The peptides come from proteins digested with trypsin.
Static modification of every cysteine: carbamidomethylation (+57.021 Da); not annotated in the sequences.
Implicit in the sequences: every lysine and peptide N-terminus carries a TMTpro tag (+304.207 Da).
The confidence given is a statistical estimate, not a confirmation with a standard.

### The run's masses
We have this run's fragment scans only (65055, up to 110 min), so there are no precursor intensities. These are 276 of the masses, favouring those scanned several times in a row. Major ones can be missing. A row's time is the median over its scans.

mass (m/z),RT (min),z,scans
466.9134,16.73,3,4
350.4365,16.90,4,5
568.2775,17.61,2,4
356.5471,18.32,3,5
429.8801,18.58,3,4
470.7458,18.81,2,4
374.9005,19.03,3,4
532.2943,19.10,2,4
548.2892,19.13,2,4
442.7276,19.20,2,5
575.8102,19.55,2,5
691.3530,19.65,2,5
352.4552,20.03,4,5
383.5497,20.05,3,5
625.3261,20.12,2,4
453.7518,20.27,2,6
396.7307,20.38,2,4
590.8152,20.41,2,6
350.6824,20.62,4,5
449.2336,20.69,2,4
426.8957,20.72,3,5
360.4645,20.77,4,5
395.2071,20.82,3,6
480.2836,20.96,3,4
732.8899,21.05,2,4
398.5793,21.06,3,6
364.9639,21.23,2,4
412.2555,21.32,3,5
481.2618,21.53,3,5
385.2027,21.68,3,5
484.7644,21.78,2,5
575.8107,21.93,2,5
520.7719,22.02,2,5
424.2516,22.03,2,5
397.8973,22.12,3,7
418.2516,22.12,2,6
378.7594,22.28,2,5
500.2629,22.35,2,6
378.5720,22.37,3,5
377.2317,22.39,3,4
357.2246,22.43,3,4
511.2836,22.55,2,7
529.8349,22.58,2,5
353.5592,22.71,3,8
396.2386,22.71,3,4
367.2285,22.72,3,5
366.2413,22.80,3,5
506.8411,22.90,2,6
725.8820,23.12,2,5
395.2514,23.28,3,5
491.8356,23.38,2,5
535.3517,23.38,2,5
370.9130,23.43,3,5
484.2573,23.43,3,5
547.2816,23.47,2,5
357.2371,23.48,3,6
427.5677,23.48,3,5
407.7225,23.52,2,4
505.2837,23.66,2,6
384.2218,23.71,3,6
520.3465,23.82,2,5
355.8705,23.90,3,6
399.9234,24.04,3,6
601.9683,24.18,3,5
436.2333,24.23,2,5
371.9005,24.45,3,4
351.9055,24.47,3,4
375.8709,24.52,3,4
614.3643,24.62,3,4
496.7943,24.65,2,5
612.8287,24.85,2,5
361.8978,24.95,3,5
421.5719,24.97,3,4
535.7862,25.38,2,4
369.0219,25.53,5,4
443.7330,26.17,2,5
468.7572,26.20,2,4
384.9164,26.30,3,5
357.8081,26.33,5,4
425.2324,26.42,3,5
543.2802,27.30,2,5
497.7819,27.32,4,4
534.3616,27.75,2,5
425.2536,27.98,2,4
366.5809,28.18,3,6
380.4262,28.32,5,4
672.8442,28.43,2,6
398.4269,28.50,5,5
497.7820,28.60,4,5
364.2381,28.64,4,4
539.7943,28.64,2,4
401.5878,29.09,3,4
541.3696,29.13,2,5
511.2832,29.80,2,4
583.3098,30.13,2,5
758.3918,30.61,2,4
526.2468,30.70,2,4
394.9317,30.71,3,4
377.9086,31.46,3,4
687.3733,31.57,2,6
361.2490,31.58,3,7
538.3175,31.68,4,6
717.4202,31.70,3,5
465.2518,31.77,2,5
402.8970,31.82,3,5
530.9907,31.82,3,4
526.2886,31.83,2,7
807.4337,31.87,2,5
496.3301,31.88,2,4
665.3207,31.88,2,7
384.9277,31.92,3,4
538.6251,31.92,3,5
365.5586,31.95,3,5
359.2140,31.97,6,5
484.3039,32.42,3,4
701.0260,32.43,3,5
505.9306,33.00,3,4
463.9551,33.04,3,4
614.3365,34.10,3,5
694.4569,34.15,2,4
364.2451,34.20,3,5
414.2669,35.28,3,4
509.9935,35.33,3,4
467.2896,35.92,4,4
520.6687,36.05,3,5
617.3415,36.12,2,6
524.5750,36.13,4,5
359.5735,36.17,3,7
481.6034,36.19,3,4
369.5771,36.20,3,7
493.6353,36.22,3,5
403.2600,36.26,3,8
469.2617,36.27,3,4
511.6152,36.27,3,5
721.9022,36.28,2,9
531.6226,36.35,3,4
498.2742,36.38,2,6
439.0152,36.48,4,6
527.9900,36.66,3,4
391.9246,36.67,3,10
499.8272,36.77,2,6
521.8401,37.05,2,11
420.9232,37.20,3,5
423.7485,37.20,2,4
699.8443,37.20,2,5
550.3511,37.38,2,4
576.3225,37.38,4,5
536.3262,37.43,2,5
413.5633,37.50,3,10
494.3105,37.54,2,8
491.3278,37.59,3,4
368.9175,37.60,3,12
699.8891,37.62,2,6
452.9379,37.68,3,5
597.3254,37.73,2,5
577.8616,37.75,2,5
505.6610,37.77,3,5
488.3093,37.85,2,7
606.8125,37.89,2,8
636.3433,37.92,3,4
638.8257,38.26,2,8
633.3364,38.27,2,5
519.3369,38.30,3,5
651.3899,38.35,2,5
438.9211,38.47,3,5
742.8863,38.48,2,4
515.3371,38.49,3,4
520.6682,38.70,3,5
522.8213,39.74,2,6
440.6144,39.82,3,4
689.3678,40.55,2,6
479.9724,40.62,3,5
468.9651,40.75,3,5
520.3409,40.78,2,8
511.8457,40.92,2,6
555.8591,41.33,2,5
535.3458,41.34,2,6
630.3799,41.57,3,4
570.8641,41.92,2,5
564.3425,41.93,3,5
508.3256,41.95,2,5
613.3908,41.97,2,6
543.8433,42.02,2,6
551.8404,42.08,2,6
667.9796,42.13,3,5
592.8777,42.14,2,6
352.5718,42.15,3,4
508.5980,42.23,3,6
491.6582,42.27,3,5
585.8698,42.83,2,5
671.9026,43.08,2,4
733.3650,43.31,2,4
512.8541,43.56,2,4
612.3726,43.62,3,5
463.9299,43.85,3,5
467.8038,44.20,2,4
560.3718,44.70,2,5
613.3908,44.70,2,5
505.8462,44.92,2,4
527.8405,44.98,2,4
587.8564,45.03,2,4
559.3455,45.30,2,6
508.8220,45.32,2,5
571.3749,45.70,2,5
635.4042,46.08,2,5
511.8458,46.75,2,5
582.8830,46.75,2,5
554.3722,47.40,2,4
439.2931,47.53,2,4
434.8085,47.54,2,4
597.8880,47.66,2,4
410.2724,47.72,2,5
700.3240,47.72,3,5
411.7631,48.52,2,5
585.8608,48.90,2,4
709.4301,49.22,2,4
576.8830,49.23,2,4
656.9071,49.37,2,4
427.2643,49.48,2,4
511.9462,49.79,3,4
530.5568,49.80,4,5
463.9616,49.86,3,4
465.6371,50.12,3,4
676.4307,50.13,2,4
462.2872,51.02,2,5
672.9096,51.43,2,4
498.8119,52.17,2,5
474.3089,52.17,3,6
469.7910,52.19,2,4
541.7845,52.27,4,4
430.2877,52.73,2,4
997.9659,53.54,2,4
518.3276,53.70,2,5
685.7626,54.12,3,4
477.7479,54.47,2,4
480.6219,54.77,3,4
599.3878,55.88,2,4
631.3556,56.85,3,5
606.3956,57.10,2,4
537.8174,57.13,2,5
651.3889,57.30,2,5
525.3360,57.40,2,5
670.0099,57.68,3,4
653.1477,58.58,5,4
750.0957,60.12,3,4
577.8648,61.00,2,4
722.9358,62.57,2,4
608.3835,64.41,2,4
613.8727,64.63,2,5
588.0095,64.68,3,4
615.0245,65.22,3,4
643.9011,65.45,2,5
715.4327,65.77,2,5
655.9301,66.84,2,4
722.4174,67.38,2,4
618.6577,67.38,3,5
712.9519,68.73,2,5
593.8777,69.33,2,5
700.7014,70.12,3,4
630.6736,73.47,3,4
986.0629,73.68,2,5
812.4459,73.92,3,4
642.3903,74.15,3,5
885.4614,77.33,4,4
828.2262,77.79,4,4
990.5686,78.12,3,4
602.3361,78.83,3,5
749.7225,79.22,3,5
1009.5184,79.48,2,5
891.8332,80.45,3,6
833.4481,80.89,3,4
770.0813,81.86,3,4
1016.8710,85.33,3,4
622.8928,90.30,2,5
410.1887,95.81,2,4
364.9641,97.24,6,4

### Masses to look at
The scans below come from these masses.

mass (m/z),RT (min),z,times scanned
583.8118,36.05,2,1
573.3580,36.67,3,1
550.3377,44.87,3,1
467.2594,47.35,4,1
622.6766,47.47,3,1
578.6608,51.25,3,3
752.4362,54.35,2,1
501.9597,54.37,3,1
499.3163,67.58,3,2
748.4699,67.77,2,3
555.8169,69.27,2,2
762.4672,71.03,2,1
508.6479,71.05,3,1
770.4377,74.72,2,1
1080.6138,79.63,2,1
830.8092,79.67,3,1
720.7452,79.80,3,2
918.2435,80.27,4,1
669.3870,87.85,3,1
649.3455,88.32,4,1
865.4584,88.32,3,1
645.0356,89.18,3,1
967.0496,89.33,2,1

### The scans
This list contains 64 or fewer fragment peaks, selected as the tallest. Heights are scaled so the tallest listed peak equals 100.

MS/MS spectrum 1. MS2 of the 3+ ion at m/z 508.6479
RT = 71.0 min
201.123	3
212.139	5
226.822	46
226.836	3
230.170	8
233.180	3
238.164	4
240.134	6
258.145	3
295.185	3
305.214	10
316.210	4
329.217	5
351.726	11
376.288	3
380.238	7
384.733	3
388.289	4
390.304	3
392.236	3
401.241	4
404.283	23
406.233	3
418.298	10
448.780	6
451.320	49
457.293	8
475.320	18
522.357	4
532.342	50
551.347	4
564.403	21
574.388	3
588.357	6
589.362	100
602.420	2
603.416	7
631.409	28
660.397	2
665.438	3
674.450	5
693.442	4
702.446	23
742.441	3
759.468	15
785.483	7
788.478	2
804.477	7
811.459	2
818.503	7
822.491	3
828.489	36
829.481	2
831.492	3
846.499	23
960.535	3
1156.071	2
Best hit: INVAT[+27.9949]ELK
How sure: 0.90
What each peak is: y1 at 451.320 | y2 at 564.403 | y3 at 693.442 | y4 at 822.491 | b1 at 418.298 | b2 at 532.342 | b3 at 631.409 | b4 at 702.446 | b5 at 831.492 | b6 at 960.535 | y4-H2O at 804.477 | a1 at 390.304 | a3 at 603.416 | a4 at 674.450 | intact tag at 305.214

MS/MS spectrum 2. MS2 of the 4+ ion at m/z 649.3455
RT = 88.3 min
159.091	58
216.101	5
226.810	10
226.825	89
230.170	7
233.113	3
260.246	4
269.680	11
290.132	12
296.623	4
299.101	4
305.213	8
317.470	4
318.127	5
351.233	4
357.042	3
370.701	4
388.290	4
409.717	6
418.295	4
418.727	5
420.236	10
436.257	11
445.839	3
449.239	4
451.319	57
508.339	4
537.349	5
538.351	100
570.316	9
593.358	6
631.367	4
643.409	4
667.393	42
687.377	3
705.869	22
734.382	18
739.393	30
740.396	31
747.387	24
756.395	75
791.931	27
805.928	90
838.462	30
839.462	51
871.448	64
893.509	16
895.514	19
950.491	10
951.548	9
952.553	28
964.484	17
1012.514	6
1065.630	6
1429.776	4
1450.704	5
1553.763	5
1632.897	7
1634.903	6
Best hit: MYNIADRLETVMWESK
How sure: 0.99
What each peak is: y1 at 451.319 | y2 at 538.351 | y2(2+) at 269.680 | y3 at 667.393 | y10(2+) at 791.931 | b1 at 436.257 | b6 at 1012.514 | b9(2+) at 705.869 | b10(2+) at 756.395 | b11(2+) at 805.928 | b12(2+) at 871.448 | b13(2+) at 964.484 | y4-NH3(2+) at 418.727 | b10-H2O(2+) at 747.387 | internal MW-CO at 290.132 | internal MW at 318.127 | imm(W) at 159.091 | intact tag at 305.213

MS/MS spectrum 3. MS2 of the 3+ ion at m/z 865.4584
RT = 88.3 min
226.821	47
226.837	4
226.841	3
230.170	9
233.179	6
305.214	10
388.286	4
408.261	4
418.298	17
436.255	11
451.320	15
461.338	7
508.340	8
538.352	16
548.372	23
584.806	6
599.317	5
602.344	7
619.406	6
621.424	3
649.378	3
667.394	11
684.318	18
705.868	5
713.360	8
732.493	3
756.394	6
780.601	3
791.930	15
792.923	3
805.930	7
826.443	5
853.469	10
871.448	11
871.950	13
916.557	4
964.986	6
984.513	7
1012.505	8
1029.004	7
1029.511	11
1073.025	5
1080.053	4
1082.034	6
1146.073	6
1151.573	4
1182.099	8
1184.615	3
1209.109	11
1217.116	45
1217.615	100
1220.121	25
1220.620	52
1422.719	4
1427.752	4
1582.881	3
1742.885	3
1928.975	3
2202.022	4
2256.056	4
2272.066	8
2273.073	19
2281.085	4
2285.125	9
Same neutral mass as scan 2, at another charge and at about the same time. Shared peaks include scan 2's b9(2+), b10(2+), b11(2+), b12(2+), y1, y2, y3 and y10(2+).
Best hit: MYNIADRLETVMWESK
How sure: 0.99
What each peak is: y1 at 451.320 | y2 at 538.352 | y3 at 667.394 | y4 at 853.469 | y5 at 984.513 | y7 at 1184.615 | y10(2+) at 791.930 | y15(2+) at 1080.053 | b1 at 436.255 | b2 at 599.317 | b3 at 713.360 | b4 at 826.443 | b6 at 1012.505 | b7(2+) at 584.806 | b9(2+) at 705.868 | b10(2+) at 756.394 | b11(2+) at 805.930 | b12(2+) at 871.448 | b14(2+) at 1029.004 | y3-H2O at 649.378 | b7-NH3 at 1151.573 | a1 at 408.261 | intact tag at 305.214 | b12(2+)+i at 871.950 | b14(2+)+i at 1029.511

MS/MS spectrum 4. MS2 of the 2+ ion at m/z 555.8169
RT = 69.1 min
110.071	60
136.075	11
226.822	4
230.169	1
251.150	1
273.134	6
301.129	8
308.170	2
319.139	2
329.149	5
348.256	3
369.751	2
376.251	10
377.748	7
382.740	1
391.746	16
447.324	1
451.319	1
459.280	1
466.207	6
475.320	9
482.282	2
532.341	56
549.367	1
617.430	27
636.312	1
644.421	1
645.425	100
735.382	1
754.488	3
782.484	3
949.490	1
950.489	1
Best hit: AVGLHYF
How sure: 0.95
What each peak is: y2 at 329.149 | y3 at 466.207 | y5 at 636.312 | y6 at 735.382 | b1 at 376.251 | b2 at 475.320 | b3 at 532.341 | b4 at 645.425 | b5 at 782.484 | b5(2+) at 391.746 | b5-H2O(2+) at 382.740 | a1 at 348.256 | a2 at 447.324 | a4 at 617.430 | a5 at 754.488 | internal LH at 251.150 | internal HY-CO at 273.134 | internal HY at 301.129 | internal GLH at 308.170 | imm(H) at 110.071 | imm(Y) at 136.075

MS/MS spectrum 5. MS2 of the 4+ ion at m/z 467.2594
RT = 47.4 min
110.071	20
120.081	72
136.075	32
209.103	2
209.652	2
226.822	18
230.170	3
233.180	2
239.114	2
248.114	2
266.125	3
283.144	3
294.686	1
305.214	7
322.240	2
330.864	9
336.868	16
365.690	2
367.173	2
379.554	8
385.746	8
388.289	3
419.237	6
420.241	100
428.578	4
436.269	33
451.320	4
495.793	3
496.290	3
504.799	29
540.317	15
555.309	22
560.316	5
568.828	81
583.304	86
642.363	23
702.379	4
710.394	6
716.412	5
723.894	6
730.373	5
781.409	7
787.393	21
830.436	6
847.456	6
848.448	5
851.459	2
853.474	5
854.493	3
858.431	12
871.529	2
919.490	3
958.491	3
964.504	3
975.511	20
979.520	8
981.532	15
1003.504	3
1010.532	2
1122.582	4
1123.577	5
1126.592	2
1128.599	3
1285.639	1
Best hit: DYFGAHTYKR
How sure: 0.99
What each peak is: y3(2+) at 385.746 | y4 at 871.529 | y4(2+) at 436.269 | y5(2+) at 504.799 | y5(3+) at 336.868 | y6(2+) at 540.317 | y7(2+) at 568.828 | y7(3+) at 379.554 | y8(2+) at 642.363 | y8(3+) at 428.578 | y9(2+) at 723.894 | b1 at 420.241 | b2 at 583.304 | b3 at 730.373 | b4 at 787.393 | b5 at 858.431 | y5-H2O(2+) at 495.793 | y5-NH3(2+) at 496.290 | y7-NH3(2+) at 560.316 | a2 at 555.309 | a3 at 702.379 | a5 at 830.436 | internal AH at 209.103 | internal HT at 239.114 | internal GAH at 266.125 | internal GAHT at 367.173 | imm(H) at 110.071 | imm(F) at 120.081 | imm(Y) at 136.075 | intact tag at 305.214

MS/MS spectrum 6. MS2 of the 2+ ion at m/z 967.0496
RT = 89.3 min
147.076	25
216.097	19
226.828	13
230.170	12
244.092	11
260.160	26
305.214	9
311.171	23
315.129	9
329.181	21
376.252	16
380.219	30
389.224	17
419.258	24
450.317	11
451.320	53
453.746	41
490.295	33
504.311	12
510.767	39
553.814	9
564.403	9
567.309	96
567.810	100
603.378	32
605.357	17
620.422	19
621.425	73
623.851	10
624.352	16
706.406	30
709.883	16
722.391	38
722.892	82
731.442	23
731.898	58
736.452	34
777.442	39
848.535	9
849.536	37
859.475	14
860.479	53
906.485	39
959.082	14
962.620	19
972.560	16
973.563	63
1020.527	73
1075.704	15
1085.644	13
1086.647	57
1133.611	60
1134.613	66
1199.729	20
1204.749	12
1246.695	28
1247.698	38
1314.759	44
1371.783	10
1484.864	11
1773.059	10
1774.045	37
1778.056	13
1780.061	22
Best hit: AQTTAENIINTLVIQ
How sure: 0.99
What each peak is: y1 at 147.076 | y2 at 260.160 | b1 at 376.252 | b2 at 504.311 | b3 at 605.357 | b4 at 706.406 | b5 at 777.442 | b6 at 906.485 | b7 at 1020.527 | b8 at 1133.611 | b9 at 1246.695 | intact tag at 305.214 | b8+i at 1134.613 | b9+i at 1247.698

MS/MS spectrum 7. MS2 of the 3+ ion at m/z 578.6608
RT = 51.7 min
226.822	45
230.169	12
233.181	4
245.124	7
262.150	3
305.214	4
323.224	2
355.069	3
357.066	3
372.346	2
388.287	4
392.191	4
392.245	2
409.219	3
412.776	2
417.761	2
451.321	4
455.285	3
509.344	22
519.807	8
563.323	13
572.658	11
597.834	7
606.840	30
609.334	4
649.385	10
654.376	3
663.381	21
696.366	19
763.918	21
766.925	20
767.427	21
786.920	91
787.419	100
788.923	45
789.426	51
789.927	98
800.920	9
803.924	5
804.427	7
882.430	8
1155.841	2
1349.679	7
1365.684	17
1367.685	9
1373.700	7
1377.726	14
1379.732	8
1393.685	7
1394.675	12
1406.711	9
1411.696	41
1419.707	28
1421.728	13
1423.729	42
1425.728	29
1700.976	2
Best hit: S[+27.9949]KGESSLFSR
How sure: 0.85
Lower-ranked matches: another sequence or form 0.15
What each peak is: y2 at 262.150 | y3 at 409.219 | y5 at 609.334 | y6 at 696.366 | y8 at 882.430 | b3(2+) at 455.285 | b4(2+) at 519.807 | b5(2+) at 563.323 | b6(2+) at 606.840 | b7(2+) at 663.381 | y2-NH3 at 245.124 | y3-NH3 at 392.191 | b6-H2O(2+) at 597.834 | b7-H2O(2+) at 654.376 | a1 at 392.245 | prec-H2O(3+) at 572.658 | intact tag at 305.214

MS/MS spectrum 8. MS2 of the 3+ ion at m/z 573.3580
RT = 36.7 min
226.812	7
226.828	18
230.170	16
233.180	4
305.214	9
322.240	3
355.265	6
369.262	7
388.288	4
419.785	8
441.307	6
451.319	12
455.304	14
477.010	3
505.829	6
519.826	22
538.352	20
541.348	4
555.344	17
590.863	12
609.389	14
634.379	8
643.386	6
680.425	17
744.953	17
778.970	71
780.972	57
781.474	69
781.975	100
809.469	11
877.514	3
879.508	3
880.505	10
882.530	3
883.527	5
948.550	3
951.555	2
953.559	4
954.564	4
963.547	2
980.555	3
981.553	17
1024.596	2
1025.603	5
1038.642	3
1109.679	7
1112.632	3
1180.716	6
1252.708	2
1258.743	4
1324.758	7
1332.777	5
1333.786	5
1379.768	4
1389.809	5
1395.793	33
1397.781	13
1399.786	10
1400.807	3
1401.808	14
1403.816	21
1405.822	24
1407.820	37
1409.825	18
Best hit: KTAEAASK
How sure: 0.99
What each peak is: y1 at 451.319 | y2 at 538.352 | y3 at 609.389 | y4 at 680.425 | y5 at 809.469 | y6 at 880.505 | y7 at 981.553 | b1(2+) at 369.262 | b2(2+) at 419.785 | b3(2+) at 455.304 | b4 at 1038.642 | b4(2+) at 519.826 | b5 at 1109.679 | b5(2+) at 555.344 | b6 at 1180.716 | b6(2+) at 590.863 | b7(2+) at 634.379 | y7-H2O at 963.547 | intact tag at 305.214

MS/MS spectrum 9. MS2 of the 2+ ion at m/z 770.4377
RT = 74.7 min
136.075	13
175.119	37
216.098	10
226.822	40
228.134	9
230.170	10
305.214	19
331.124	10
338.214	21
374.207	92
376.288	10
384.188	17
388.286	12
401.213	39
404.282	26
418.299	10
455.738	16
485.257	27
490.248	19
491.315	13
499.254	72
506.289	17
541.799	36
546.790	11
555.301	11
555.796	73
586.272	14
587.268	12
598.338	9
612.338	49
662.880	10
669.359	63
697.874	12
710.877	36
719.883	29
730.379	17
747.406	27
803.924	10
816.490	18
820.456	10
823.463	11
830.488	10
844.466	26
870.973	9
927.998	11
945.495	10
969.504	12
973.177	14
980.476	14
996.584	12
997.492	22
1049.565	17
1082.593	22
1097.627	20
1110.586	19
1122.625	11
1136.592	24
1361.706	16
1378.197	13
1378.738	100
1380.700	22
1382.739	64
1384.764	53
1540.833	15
Best hit: VSPEIFSTSLR
How sure: 0.90
What each peak is: y1 at 175.119 | y7 at 823.463 | y9 at 1049.565 | y10 at 1136.592 | b1 at 404.282 | b2 at 491.315 | b5 at 830.488 | a1 at 376.288 | intact tag at 305.214
Probable second peptide in the scan: RGNDYSILNTVSENLTYKPER, 4+, precursor 770.17. Ions: y3 at 401.213 | b4 at 747.406 | y5 at 996.584 | y6 at 1097.627 | b7 at 1110.586 | y10 at 1540.833

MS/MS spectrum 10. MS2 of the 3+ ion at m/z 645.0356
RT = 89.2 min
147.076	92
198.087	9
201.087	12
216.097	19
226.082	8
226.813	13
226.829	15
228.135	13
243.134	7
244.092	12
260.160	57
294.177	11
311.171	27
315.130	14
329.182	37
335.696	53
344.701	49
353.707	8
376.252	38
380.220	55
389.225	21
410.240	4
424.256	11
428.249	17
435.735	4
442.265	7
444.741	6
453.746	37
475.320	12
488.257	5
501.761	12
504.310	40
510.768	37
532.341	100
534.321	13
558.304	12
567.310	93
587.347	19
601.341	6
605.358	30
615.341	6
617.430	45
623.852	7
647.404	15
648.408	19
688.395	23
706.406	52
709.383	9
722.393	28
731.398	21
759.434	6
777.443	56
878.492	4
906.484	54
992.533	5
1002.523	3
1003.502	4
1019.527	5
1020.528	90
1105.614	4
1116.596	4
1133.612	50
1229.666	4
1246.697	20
The same neutral mass as scan 6, at another charge and at about the same time. The peaks in common include that scan's b4, b5, b6, b7, b8, b9, y1 and y2.
Best hit: AQTTAENIINTLVIQ
How sure: 0.99
What each peak is: y1 at 147.076 | y2 at 260.160 | b1 at 376.252 | b2 at 504.310 | b3 at 605.358 | b4 at 706.406 | b5 at 777.443 | b6 at 906.484 | b7 at 1020.528 | b8 at 1133.612 | b9 at 1246.697 | y2-NH3 at 243.134 | b3-H2O at 587.347 | b4-H2O at 688.395 | b5-H2O at 759.434 | b7-H2O at 1002.523 | b7-NH3 at 1003.502 | b9-NH3 at 1229.666 | a6 at 878.492 | a7 at 992.533 | a8 at 1105.614 | internal NT-H2O at 198.087 | internal AE at 201.087 | internal NT at 216.097 | internal EN-H2O at 226.082 | internal NI at 228.135 | internal EN at 244.092 | internal INT-H2O at 311.171 | internal AEN at 315.130 | internal INT at 329.182 | internal NTLV at 428.249 | internal IINT at 442.265

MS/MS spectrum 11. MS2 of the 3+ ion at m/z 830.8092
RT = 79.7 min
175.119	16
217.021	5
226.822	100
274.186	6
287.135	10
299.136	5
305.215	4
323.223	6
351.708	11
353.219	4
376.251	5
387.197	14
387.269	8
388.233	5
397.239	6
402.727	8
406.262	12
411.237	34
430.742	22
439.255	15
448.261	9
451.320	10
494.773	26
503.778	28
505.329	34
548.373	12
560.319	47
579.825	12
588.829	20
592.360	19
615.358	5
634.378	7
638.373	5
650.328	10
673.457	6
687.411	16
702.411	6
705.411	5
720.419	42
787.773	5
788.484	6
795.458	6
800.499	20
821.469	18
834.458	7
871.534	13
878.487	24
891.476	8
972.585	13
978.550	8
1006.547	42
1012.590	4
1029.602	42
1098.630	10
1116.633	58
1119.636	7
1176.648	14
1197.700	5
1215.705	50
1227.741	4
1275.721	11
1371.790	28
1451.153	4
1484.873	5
Best hit: TVSQTGQLGVVSGTAINSVLVR
How sure: 0.99
What each peak is: y1 at 175.119 | y2 at 274.186 | y3 at 387.269 | y6 at 687.411 | y7 at 800.499 | y8 at 871.534 | y9 at 972.585 | y10 at 1029.602 | y11 at 1116.633 | y12 at 1215.705 | y14 at 1371.790 | y15 at 1484.873 | b1 at 406.262 | b2 at 505.329 | b3 at 592.360 | b4 at 720.419 | b5 at 821.469 | b6 at 878.487 | b7 at 1006.547 | b8 at 1119.636 | b9 at 1176.648 | b10 at 1275.721 | y11-H2O at 1098.630 | y12-H2O at 1197.700 | b4-H2O at 702.411 | a7 at 978.550 | internal QTG at 287.135 | intact tag at 305.215

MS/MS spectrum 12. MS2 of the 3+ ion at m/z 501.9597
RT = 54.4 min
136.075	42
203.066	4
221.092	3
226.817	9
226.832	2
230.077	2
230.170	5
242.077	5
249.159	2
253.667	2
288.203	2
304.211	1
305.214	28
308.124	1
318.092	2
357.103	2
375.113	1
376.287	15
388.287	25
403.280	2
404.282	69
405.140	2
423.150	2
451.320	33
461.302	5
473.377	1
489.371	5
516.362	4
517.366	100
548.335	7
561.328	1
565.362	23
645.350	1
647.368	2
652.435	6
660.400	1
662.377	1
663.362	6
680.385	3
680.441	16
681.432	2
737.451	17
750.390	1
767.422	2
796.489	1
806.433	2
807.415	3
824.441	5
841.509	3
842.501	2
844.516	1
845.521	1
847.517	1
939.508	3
Best hit: VLYGSDNK
How sure: 0.99
What each peak is: y1 at 451.320 | y2 at 565.362 | y3 at 680.385 | y4 at 767.422 | y5 at 824.441 | b1 at 404.282 | b2 at 517.366 | b4 at 737.451 | b6 at 939.508 | y2-NH3 at 548.335 | y3-H2O at 662.377 | y3-NH3 at 663.362 | y4-NH3 at 750.390 | y5-H2O at 806.433 | y5-NH3 at 807.415 | a1 at 376.287 | a2 at 489.371 | a3 at 652.435 | internal SD at 203.066 | internal YG at 221.092 | internal DN at 230.077 | internal YGS at 308.124 | internal YGSD at 423.150 | imm(Y) at 136.075 | intact tag at 305.214

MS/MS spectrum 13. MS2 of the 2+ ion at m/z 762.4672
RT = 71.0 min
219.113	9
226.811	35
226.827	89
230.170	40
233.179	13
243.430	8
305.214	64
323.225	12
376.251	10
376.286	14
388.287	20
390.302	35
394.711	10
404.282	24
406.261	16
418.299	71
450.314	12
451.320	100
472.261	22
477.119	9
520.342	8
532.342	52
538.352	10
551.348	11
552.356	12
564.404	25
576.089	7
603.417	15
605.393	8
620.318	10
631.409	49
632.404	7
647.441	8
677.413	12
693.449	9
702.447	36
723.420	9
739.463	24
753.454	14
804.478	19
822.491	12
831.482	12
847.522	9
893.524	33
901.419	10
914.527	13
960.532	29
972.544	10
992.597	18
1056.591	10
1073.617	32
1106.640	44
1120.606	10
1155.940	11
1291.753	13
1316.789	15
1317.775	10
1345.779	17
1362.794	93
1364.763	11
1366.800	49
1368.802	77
The same neutral mass as scan 1, in a different charge state and at about the same time. The peaks in common include scan 1's b3, b4, b5, b6, y1, y2, y3 and y4.
Best hit: INVAT[+27.9949]ELK
How sure: 0.90
What each peak is: y1 at 451.320 | y2 at 564.404 | y3 at 693.449 | y4 at 822.491 | y5 at 893.524 | y6 at 992.597 | y7 at 1106.640 | b1 at 418.299 | b2 at 532.342 | b3 at 631.409 | b4 at 702.447 | b5 at 831.482 | b6 at 960.532 | b7 at 1073.617 | y4-H2O at 804.478 | b7-NH3 at 1056.591 | a1 at 390.302 | a3 at 603.417 | intact tag at 305.214

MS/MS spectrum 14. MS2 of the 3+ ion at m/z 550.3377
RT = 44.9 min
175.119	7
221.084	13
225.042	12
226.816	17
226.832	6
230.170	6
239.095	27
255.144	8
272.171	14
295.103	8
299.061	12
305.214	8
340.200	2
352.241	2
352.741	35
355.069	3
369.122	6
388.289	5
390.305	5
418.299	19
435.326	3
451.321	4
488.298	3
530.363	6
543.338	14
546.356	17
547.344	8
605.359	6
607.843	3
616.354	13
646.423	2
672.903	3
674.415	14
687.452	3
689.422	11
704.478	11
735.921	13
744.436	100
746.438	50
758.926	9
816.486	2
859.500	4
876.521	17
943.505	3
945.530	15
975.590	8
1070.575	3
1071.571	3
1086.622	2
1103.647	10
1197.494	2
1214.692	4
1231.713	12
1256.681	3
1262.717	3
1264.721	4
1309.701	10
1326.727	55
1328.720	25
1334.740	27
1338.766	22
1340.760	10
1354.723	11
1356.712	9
Best hit: LQQVGDKPR
How sure: 0.99
What each peak is: y1 at 175.119 | y2 at 272.171 | y3 at 704.478 | y3(2+) at 352.741 | y5 at 876.521 | y6 at 975.590 | y6(2+) at 488.298 | y7 at 1103.647 | y8 at 1231.713 | y8(2+) at 616.354 | b1 at 418.299 | b2 at 546.356 | b3 at 674.415 | b6 at 945.530 | b7(2+) at 689.422 | y2-NH3 at 255.144 | y3-NH3 at 687.452 | y5-NH3 at 859.500 | y7-NH3 at 1086.622 | y8-NH3(2+) at 607.843 | a1 at 390.305 | a3 at 646.423 | internal GDK at 605.359 | intact tag at 305.214

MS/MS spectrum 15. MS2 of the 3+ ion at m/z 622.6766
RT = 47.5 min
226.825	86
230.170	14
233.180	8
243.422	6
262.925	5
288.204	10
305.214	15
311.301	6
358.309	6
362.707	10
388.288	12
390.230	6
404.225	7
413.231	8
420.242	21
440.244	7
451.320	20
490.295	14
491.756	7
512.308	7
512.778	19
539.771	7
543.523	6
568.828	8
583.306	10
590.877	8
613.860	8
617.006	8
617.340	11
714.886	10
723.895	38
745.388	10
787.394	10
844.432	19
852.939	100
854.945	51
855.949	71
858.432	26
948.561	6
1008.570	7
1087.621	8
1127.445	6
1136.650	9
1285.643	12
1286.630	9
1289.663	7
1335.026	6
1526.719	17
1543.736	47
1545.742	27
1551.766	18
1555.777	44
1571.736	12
The same neutral mass as scan 5, at another charge and at about the same time. Shared peaks include that scan's b1, b2, b4, b5, y7(2+) and y9(2+).
Best hit: DYFGAHTYKR
How sure: 0.98
What each peak is: y7 at 1136.650 | y7(2+) at 568.828 | y9(2+) at 723.895 | b1 at 420.242 | b2 at 583.306 | b4 at 787.394 | b5 at 858.432 | y9-H2O(2+) at 714.886 | b7-H2O(2+) at 539.771 | prec-NH3(3+) at 617.006 | intact tag at 305.214 | prec-NH3(3+)+i at 617.340

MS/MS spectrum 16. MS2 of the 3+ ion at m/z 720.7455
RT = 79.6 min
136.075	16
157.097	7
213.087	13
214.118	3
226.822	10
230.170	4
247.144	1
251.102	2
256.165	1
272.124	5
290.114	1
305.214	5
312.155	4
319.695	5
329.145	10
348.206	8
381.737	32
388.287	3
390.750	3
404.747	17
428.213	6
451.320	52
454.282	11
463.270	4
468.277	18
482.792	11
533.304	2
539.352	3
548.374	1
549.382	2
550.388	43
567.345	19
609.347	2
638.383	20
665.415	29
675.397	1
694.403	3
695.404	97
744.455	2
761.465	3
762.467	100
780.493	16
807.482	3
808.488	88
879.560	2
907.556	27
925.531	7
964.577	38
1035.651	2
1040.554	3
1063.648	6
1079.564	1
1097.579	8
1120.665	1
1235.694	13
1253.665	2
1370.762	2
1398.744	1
Best hit: YVAGIVGVGDYPDVK
How sure: 0.99
What each peak is: y1 at 451.320 | y2 at 550.388 | y3 at 665.415 | y4 at 762.467 | y4(2+) at 381.737 | y5 at 925.531 | y5(2+) at 463.270 | y6 at 1040.554 | y7 at 1097.579 | y9 at 1253.665 | b1 at 468.277 | b2 at 567.345 | b3 at 638.383 | b4 at 695.404 | b5 at 808.488 | b6 at 907.556 | b7 at 964.577 | b8 at 1063.648 | b9 at 1120.665 | b10 at 1235.694 | y4-H2O at 744.455 | y7-H2O at 1079.564 | a2 at 539.352 | a5 at 780.493 | a6 at 879.560 | a8 at 1035.651 | internal VG at 157.097 | internal PD at 213.087 | internal GVG at 214.118 | internal VGV at 256.165 | internal VGD at 272.124 | internal PDV at 312.155 | internal GVGD at 329.145 | imm(Y) at 136.075 | intact tag at 305.214

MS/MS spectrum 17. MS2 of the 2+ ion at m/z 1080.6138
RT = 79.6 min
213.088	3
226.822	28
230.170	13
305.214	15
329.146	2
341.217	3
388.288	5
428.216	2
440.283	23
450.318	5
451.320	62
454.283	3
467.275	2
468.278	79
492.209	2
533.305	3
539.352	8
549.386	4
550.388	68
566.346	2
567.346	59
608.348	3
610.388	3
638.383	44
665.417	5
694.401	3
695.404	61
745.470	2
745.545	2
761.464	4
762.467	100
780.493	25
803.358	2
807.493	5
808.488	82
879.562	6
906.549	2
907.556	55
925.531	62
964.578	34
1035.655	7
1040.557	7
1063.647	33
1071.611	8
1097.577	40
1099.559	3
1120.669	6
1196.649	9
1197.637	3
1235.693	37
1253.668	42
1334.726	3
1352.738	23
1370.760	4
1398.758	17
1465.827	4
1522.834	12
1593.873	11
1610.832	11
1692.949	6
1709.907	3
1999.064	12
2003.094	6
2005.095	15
Same neutral mass as scan 16, in a different charge state and at about the same time. Recurring here: that scan's y1, y2, y3, y4, y5, y6, y7 and y9.
Best hit: YVAGIVGVGDYPDVK
How sure: 0.99
What each peak is: y1 at 451.320 | y2 at 550.388 | y3 at 665.417 | y4 at 762.467 | y5 at 925.531 | y6 at 1040.557 | y7 at 1097.577 | y8 at 1196.649 | y9 at 1253.668 | y10 at 1352.738 | y11 at 1465.827 | y12 at 1522.834 | y13 at 1593.873 | y14 at 1692.949 | b1 at 468.278 | b2 at 567.346 | b3 at 638.383 | b4 at 695.404 | b5 at 808.488 | b6 at 907.556 | b7 at 964.578 | b8 at 1063.647 | b9 at 1120.669 | b10 at 1235.693 | b11 at 1398.758 | b13 at 1610.832 | b14 at 1709.907 | y10-H2O at 1334.726 | a1 at 440.283 | a2 at 539.352 | a3 at 610.388 | a5 at 780.493 | a6 at 879.562 | a8 at 1035.655 | a11 at 1370.760 | prec-H2O(2+) at 1071.611 | internal PD at 213.088 | internal GVGD at 329.146 | internal VAGI at 341.217 | intact tag at 305.214

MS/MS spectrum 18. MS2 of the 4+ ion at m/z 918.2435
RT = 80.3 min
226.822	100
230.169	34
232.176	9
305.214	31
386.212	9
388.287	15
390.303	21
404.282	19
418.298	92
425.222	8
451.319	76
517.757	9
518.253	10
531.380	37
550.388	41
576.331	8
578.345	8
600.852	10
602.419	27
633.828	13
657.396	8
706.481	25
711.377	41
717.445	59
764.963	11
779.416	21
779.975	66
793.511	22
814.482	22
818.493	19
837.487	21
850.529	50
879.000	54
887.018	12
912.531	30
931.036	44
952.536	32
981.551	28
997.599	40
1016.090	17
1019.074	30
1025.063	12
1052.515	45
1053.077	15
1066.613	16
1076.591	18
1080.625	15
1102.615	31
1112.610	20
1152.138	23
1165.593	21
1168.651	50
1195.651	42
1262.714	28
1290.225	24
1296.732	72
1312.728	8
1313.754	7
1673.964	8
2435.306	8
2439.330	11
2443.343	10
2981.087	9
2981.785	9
Best hit: VSSSNSEGITSDATAVGQFTLLGKPVENPR
How sure: 0.90
What each peak is: y3 at 386.212 | y6 at 711.377 | y8(2+) at 600.852 | y9(2+) at 657.396 | b1 at 404.282 | b3 at 578.345 | b5 at 779.416 | b8 at 1052.515 | b9 at 1165.593 | intact tag at 305.214

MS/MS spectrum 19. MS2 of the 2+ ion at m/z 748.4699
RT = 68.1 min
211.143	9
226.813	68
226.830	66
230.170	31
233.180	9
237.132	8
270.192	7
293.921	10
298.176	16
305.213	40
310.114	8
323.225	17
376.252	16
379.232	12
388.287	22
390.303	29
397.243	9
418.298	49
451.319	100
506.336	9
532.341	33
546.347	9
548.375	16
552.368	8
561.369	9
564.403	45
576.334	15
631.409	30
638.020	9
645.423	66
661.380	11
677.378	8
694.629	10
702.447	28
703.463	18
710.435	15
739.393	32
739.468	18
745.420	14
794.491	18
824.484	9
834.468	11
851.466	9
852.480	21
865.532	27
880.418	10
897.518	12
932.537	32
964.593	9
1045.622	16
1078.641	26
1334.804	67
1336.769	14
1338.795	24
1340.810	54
Relative to scan 13, this peptide measures about 27.99 Da lighter. Recurring here: that scan's b1, b2, b3, b4, y1 and y2. Shifted by that mass: that scan's b6 to 932.537, b7 to 1045.622, y4 to 794.491, y5 to 865.532, y6 to 964.593.
Best hit: INVATELK
How sure: 0.99
What each peak is: y1 at 451.319 | y2 at 564.403 | y4 at 794.491 | y5 at 865.532 | y6 at 964.593 | y7 at 1078.641 | b1 at 418.298 | b2 at 532.341 | b3 at 631.409 | b4 at 702.447 | b6 at 932.537 | b7 at 1045.622 | a1 at 390.303 | prec-H2O(2+) at 739.468 | intact tag at 305.213

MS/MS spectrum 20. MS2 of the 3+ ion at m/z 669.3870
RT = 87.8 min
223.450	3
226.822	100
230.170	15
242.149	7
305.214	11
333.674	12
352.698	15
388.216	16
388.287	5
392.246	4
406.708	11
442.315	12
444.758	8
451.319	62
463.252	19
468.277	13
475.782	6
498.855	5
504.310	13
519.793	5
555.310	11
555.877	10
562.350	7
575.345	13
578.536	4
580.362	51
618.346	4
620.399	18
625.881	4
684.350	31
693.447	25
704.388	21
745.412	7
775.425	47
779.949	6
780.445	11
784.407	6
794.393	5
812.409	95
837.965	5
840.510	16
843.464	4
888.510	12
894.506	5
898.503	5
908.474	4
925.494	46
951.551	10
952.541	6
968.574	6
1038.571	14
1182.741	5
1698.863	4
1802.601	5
Best hit: YSEQIIQFLEK
How sure: 0.99
What each peak is: y1 at 451.319 | y2 at 580.362 | y3 at 693.447 | y4 at 840.510 | y5 at 968.574 | b1 at 468.277 | b2 at 555.310 | b3 at 684.350 | b4 at 812.409 | b5 at 925.494 | b6 at 1038.571 | y2-H2O at 562.350 | y5-NH3 at 951.551 | y5-H2O(2+) at 475.782 | b4-H2O at 794.393 | b5-NH3 at 908.474 | internal QI at 242.149 | intact tag at 305.214

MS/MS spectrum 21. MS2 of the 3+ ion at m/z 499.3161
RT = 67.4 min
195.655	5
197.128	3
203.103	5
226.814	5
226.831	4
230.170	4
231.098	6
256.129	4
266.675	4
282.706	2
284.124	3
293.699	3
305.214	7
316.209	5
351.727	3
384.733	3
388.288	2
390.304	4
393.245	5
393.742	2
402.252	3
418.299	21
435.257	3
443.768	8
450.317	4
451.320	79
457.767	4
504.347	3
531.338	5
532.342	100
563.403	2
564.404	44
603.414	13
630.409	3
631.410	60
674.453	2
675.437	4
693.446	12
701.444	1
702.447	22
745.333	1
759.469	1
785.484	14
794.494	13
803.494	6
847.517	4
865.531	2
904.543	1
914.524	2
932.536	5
The same neutral mass as scan 19, in a different charge state. The peaks in common include that scan's b2, b3, b4, b6, y1, y2, y4 and y5.
Best hit: INVATELK
How sure: 0.99
What each peak is: y1 at 451.320 | y2 at 564.404 | y2(2+) at 282.706 | y3 at 693.446 | y4 at 794.494 | y5 at 865.531 | b1 at 418.299 | b2 at 532.342 | b3 at 631.410 | b4 at 702.447 | b5 at 803.494 | b6 at 932.536 | y3-H2O at 675.437 | y5-H2O at 847.517 | b5-H2O at 785.484 | b6-H2O at 914.524 | a1 at 390.304 | a2 at 504.347 | a3 at 603.414 | a4 at 674.453 | a6 at 904.543 | internal TE-CO at 203.103 | internal TE at 231.098 | intact tag at 305.214

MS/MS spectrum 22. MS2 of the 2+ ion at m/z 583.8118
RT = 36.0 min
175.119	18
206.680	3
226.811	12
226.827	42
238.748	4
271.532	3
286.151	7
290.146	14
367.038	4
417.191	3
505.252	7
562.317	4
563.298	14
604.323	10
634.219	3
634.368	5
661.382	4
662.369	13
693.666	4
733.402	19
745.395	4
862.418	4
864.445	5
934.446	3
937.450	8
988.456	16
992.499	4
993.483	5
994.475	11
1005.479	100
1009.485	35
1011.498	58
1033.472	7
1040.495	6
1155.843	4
Best hit: EEVAMQR
How sure: 0.99
What each peak is: y1 at 175.119 | y4 at 505.252 | y5 at 604.323 | b2 at 563.298 | b3 at 662.369 | b4 at 733.402 | b5 at 864.445 | b6 at 992.499 | y2-NH3 at 286.151 | y3-NH3 at 417.191 | a3 at 634.368

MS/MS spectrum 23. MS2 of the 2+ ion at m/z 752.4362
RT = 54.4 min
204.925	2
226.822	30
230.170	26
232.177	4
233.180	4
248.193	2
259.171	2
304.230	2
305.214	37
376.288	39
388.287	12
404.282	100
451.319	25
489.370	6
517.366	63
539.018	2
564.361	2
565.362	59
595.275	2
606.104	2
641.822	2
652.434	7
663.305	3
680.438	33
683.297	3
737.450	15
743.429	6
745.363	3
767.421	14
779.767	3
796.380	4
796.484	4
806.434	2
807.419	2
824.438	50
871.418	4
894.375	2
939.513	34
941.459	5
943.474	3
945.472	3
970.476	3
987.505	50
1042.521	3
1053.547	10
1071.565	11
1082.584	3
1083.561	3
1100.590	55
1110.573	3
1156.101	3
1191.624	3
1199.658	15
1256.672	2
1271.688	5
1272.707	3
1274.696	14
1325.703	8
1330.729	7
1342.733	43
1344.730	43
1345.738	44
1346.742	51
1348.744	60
The same neutral mass as scan 12, in a different charge state and at about the same time. The peaks in common include that scan's b1, b2, b4, b6, y1, y2, y4 and y5.
Best hit: VLYGSDNK
How sure: 0.99
What each peak is: y1 at 451.319 | y2 at 565.362 | y4 at 767.421 | y5 at 824.438 | y6 at 987.505 | y7 at 1100.590 | b1 at 404.282 | b2 at 517.366 | b4 at 737.450 | b6 at 939.513 | b7 at 1053.547 | y5-H2O at 806.434 | y5-NH3 at 807.419 | y6-NH3 at 970.476 | y7-H2O at 1082.584 | y7-NH3 at 1083.561 | a1 at 376.288 | a2 at 489.370 | a3 at 652.434 | prec-H2O(2+) at 743.429 | intact tag at 305.214

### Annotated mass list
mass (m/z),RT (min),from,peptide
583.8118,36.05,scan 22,EEVAMQR
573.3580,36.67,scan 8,KTAEAASK
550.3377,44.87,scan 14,LQQVGDKPR
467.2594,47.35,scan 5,DYFGAHTYKR
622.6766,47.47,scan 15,DYFGAHTYKR
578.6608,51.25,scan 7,S[+27.9949]KGESSLFSR
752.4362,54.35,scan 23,VLYGSDNK
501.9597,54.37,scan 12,VLYGSDNK
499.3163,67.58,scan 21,INVATELK
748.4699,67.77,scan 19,INVATELK
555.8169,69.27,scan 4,AVGLHYF
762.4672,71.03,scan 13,INVAT[+27.9949]ELK
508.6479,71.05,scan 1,INVAT[+27.9949]ELK
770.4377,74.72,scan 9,VSPEIFSTSLR
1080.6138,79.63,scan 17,YVAGIVGVGDYPDVK
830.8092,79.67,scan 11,TVSQTGQLGVVSGTAINSVLVR
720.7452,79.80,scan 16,YVAGIVGVGDYPDVK
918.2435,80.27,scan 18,VSSSNSEGITSDATAVGQFTLLGKPVENPR
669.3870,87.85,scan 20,YSEQIIQFLEK
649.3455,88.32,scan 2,MYNIADRLETVMWESK
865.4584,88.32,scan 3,MYNIADRLETVMWESK
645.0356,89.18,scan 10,AQTTAENIINTLVIQ
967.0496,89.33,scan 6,AQTTAENIINTLVIQ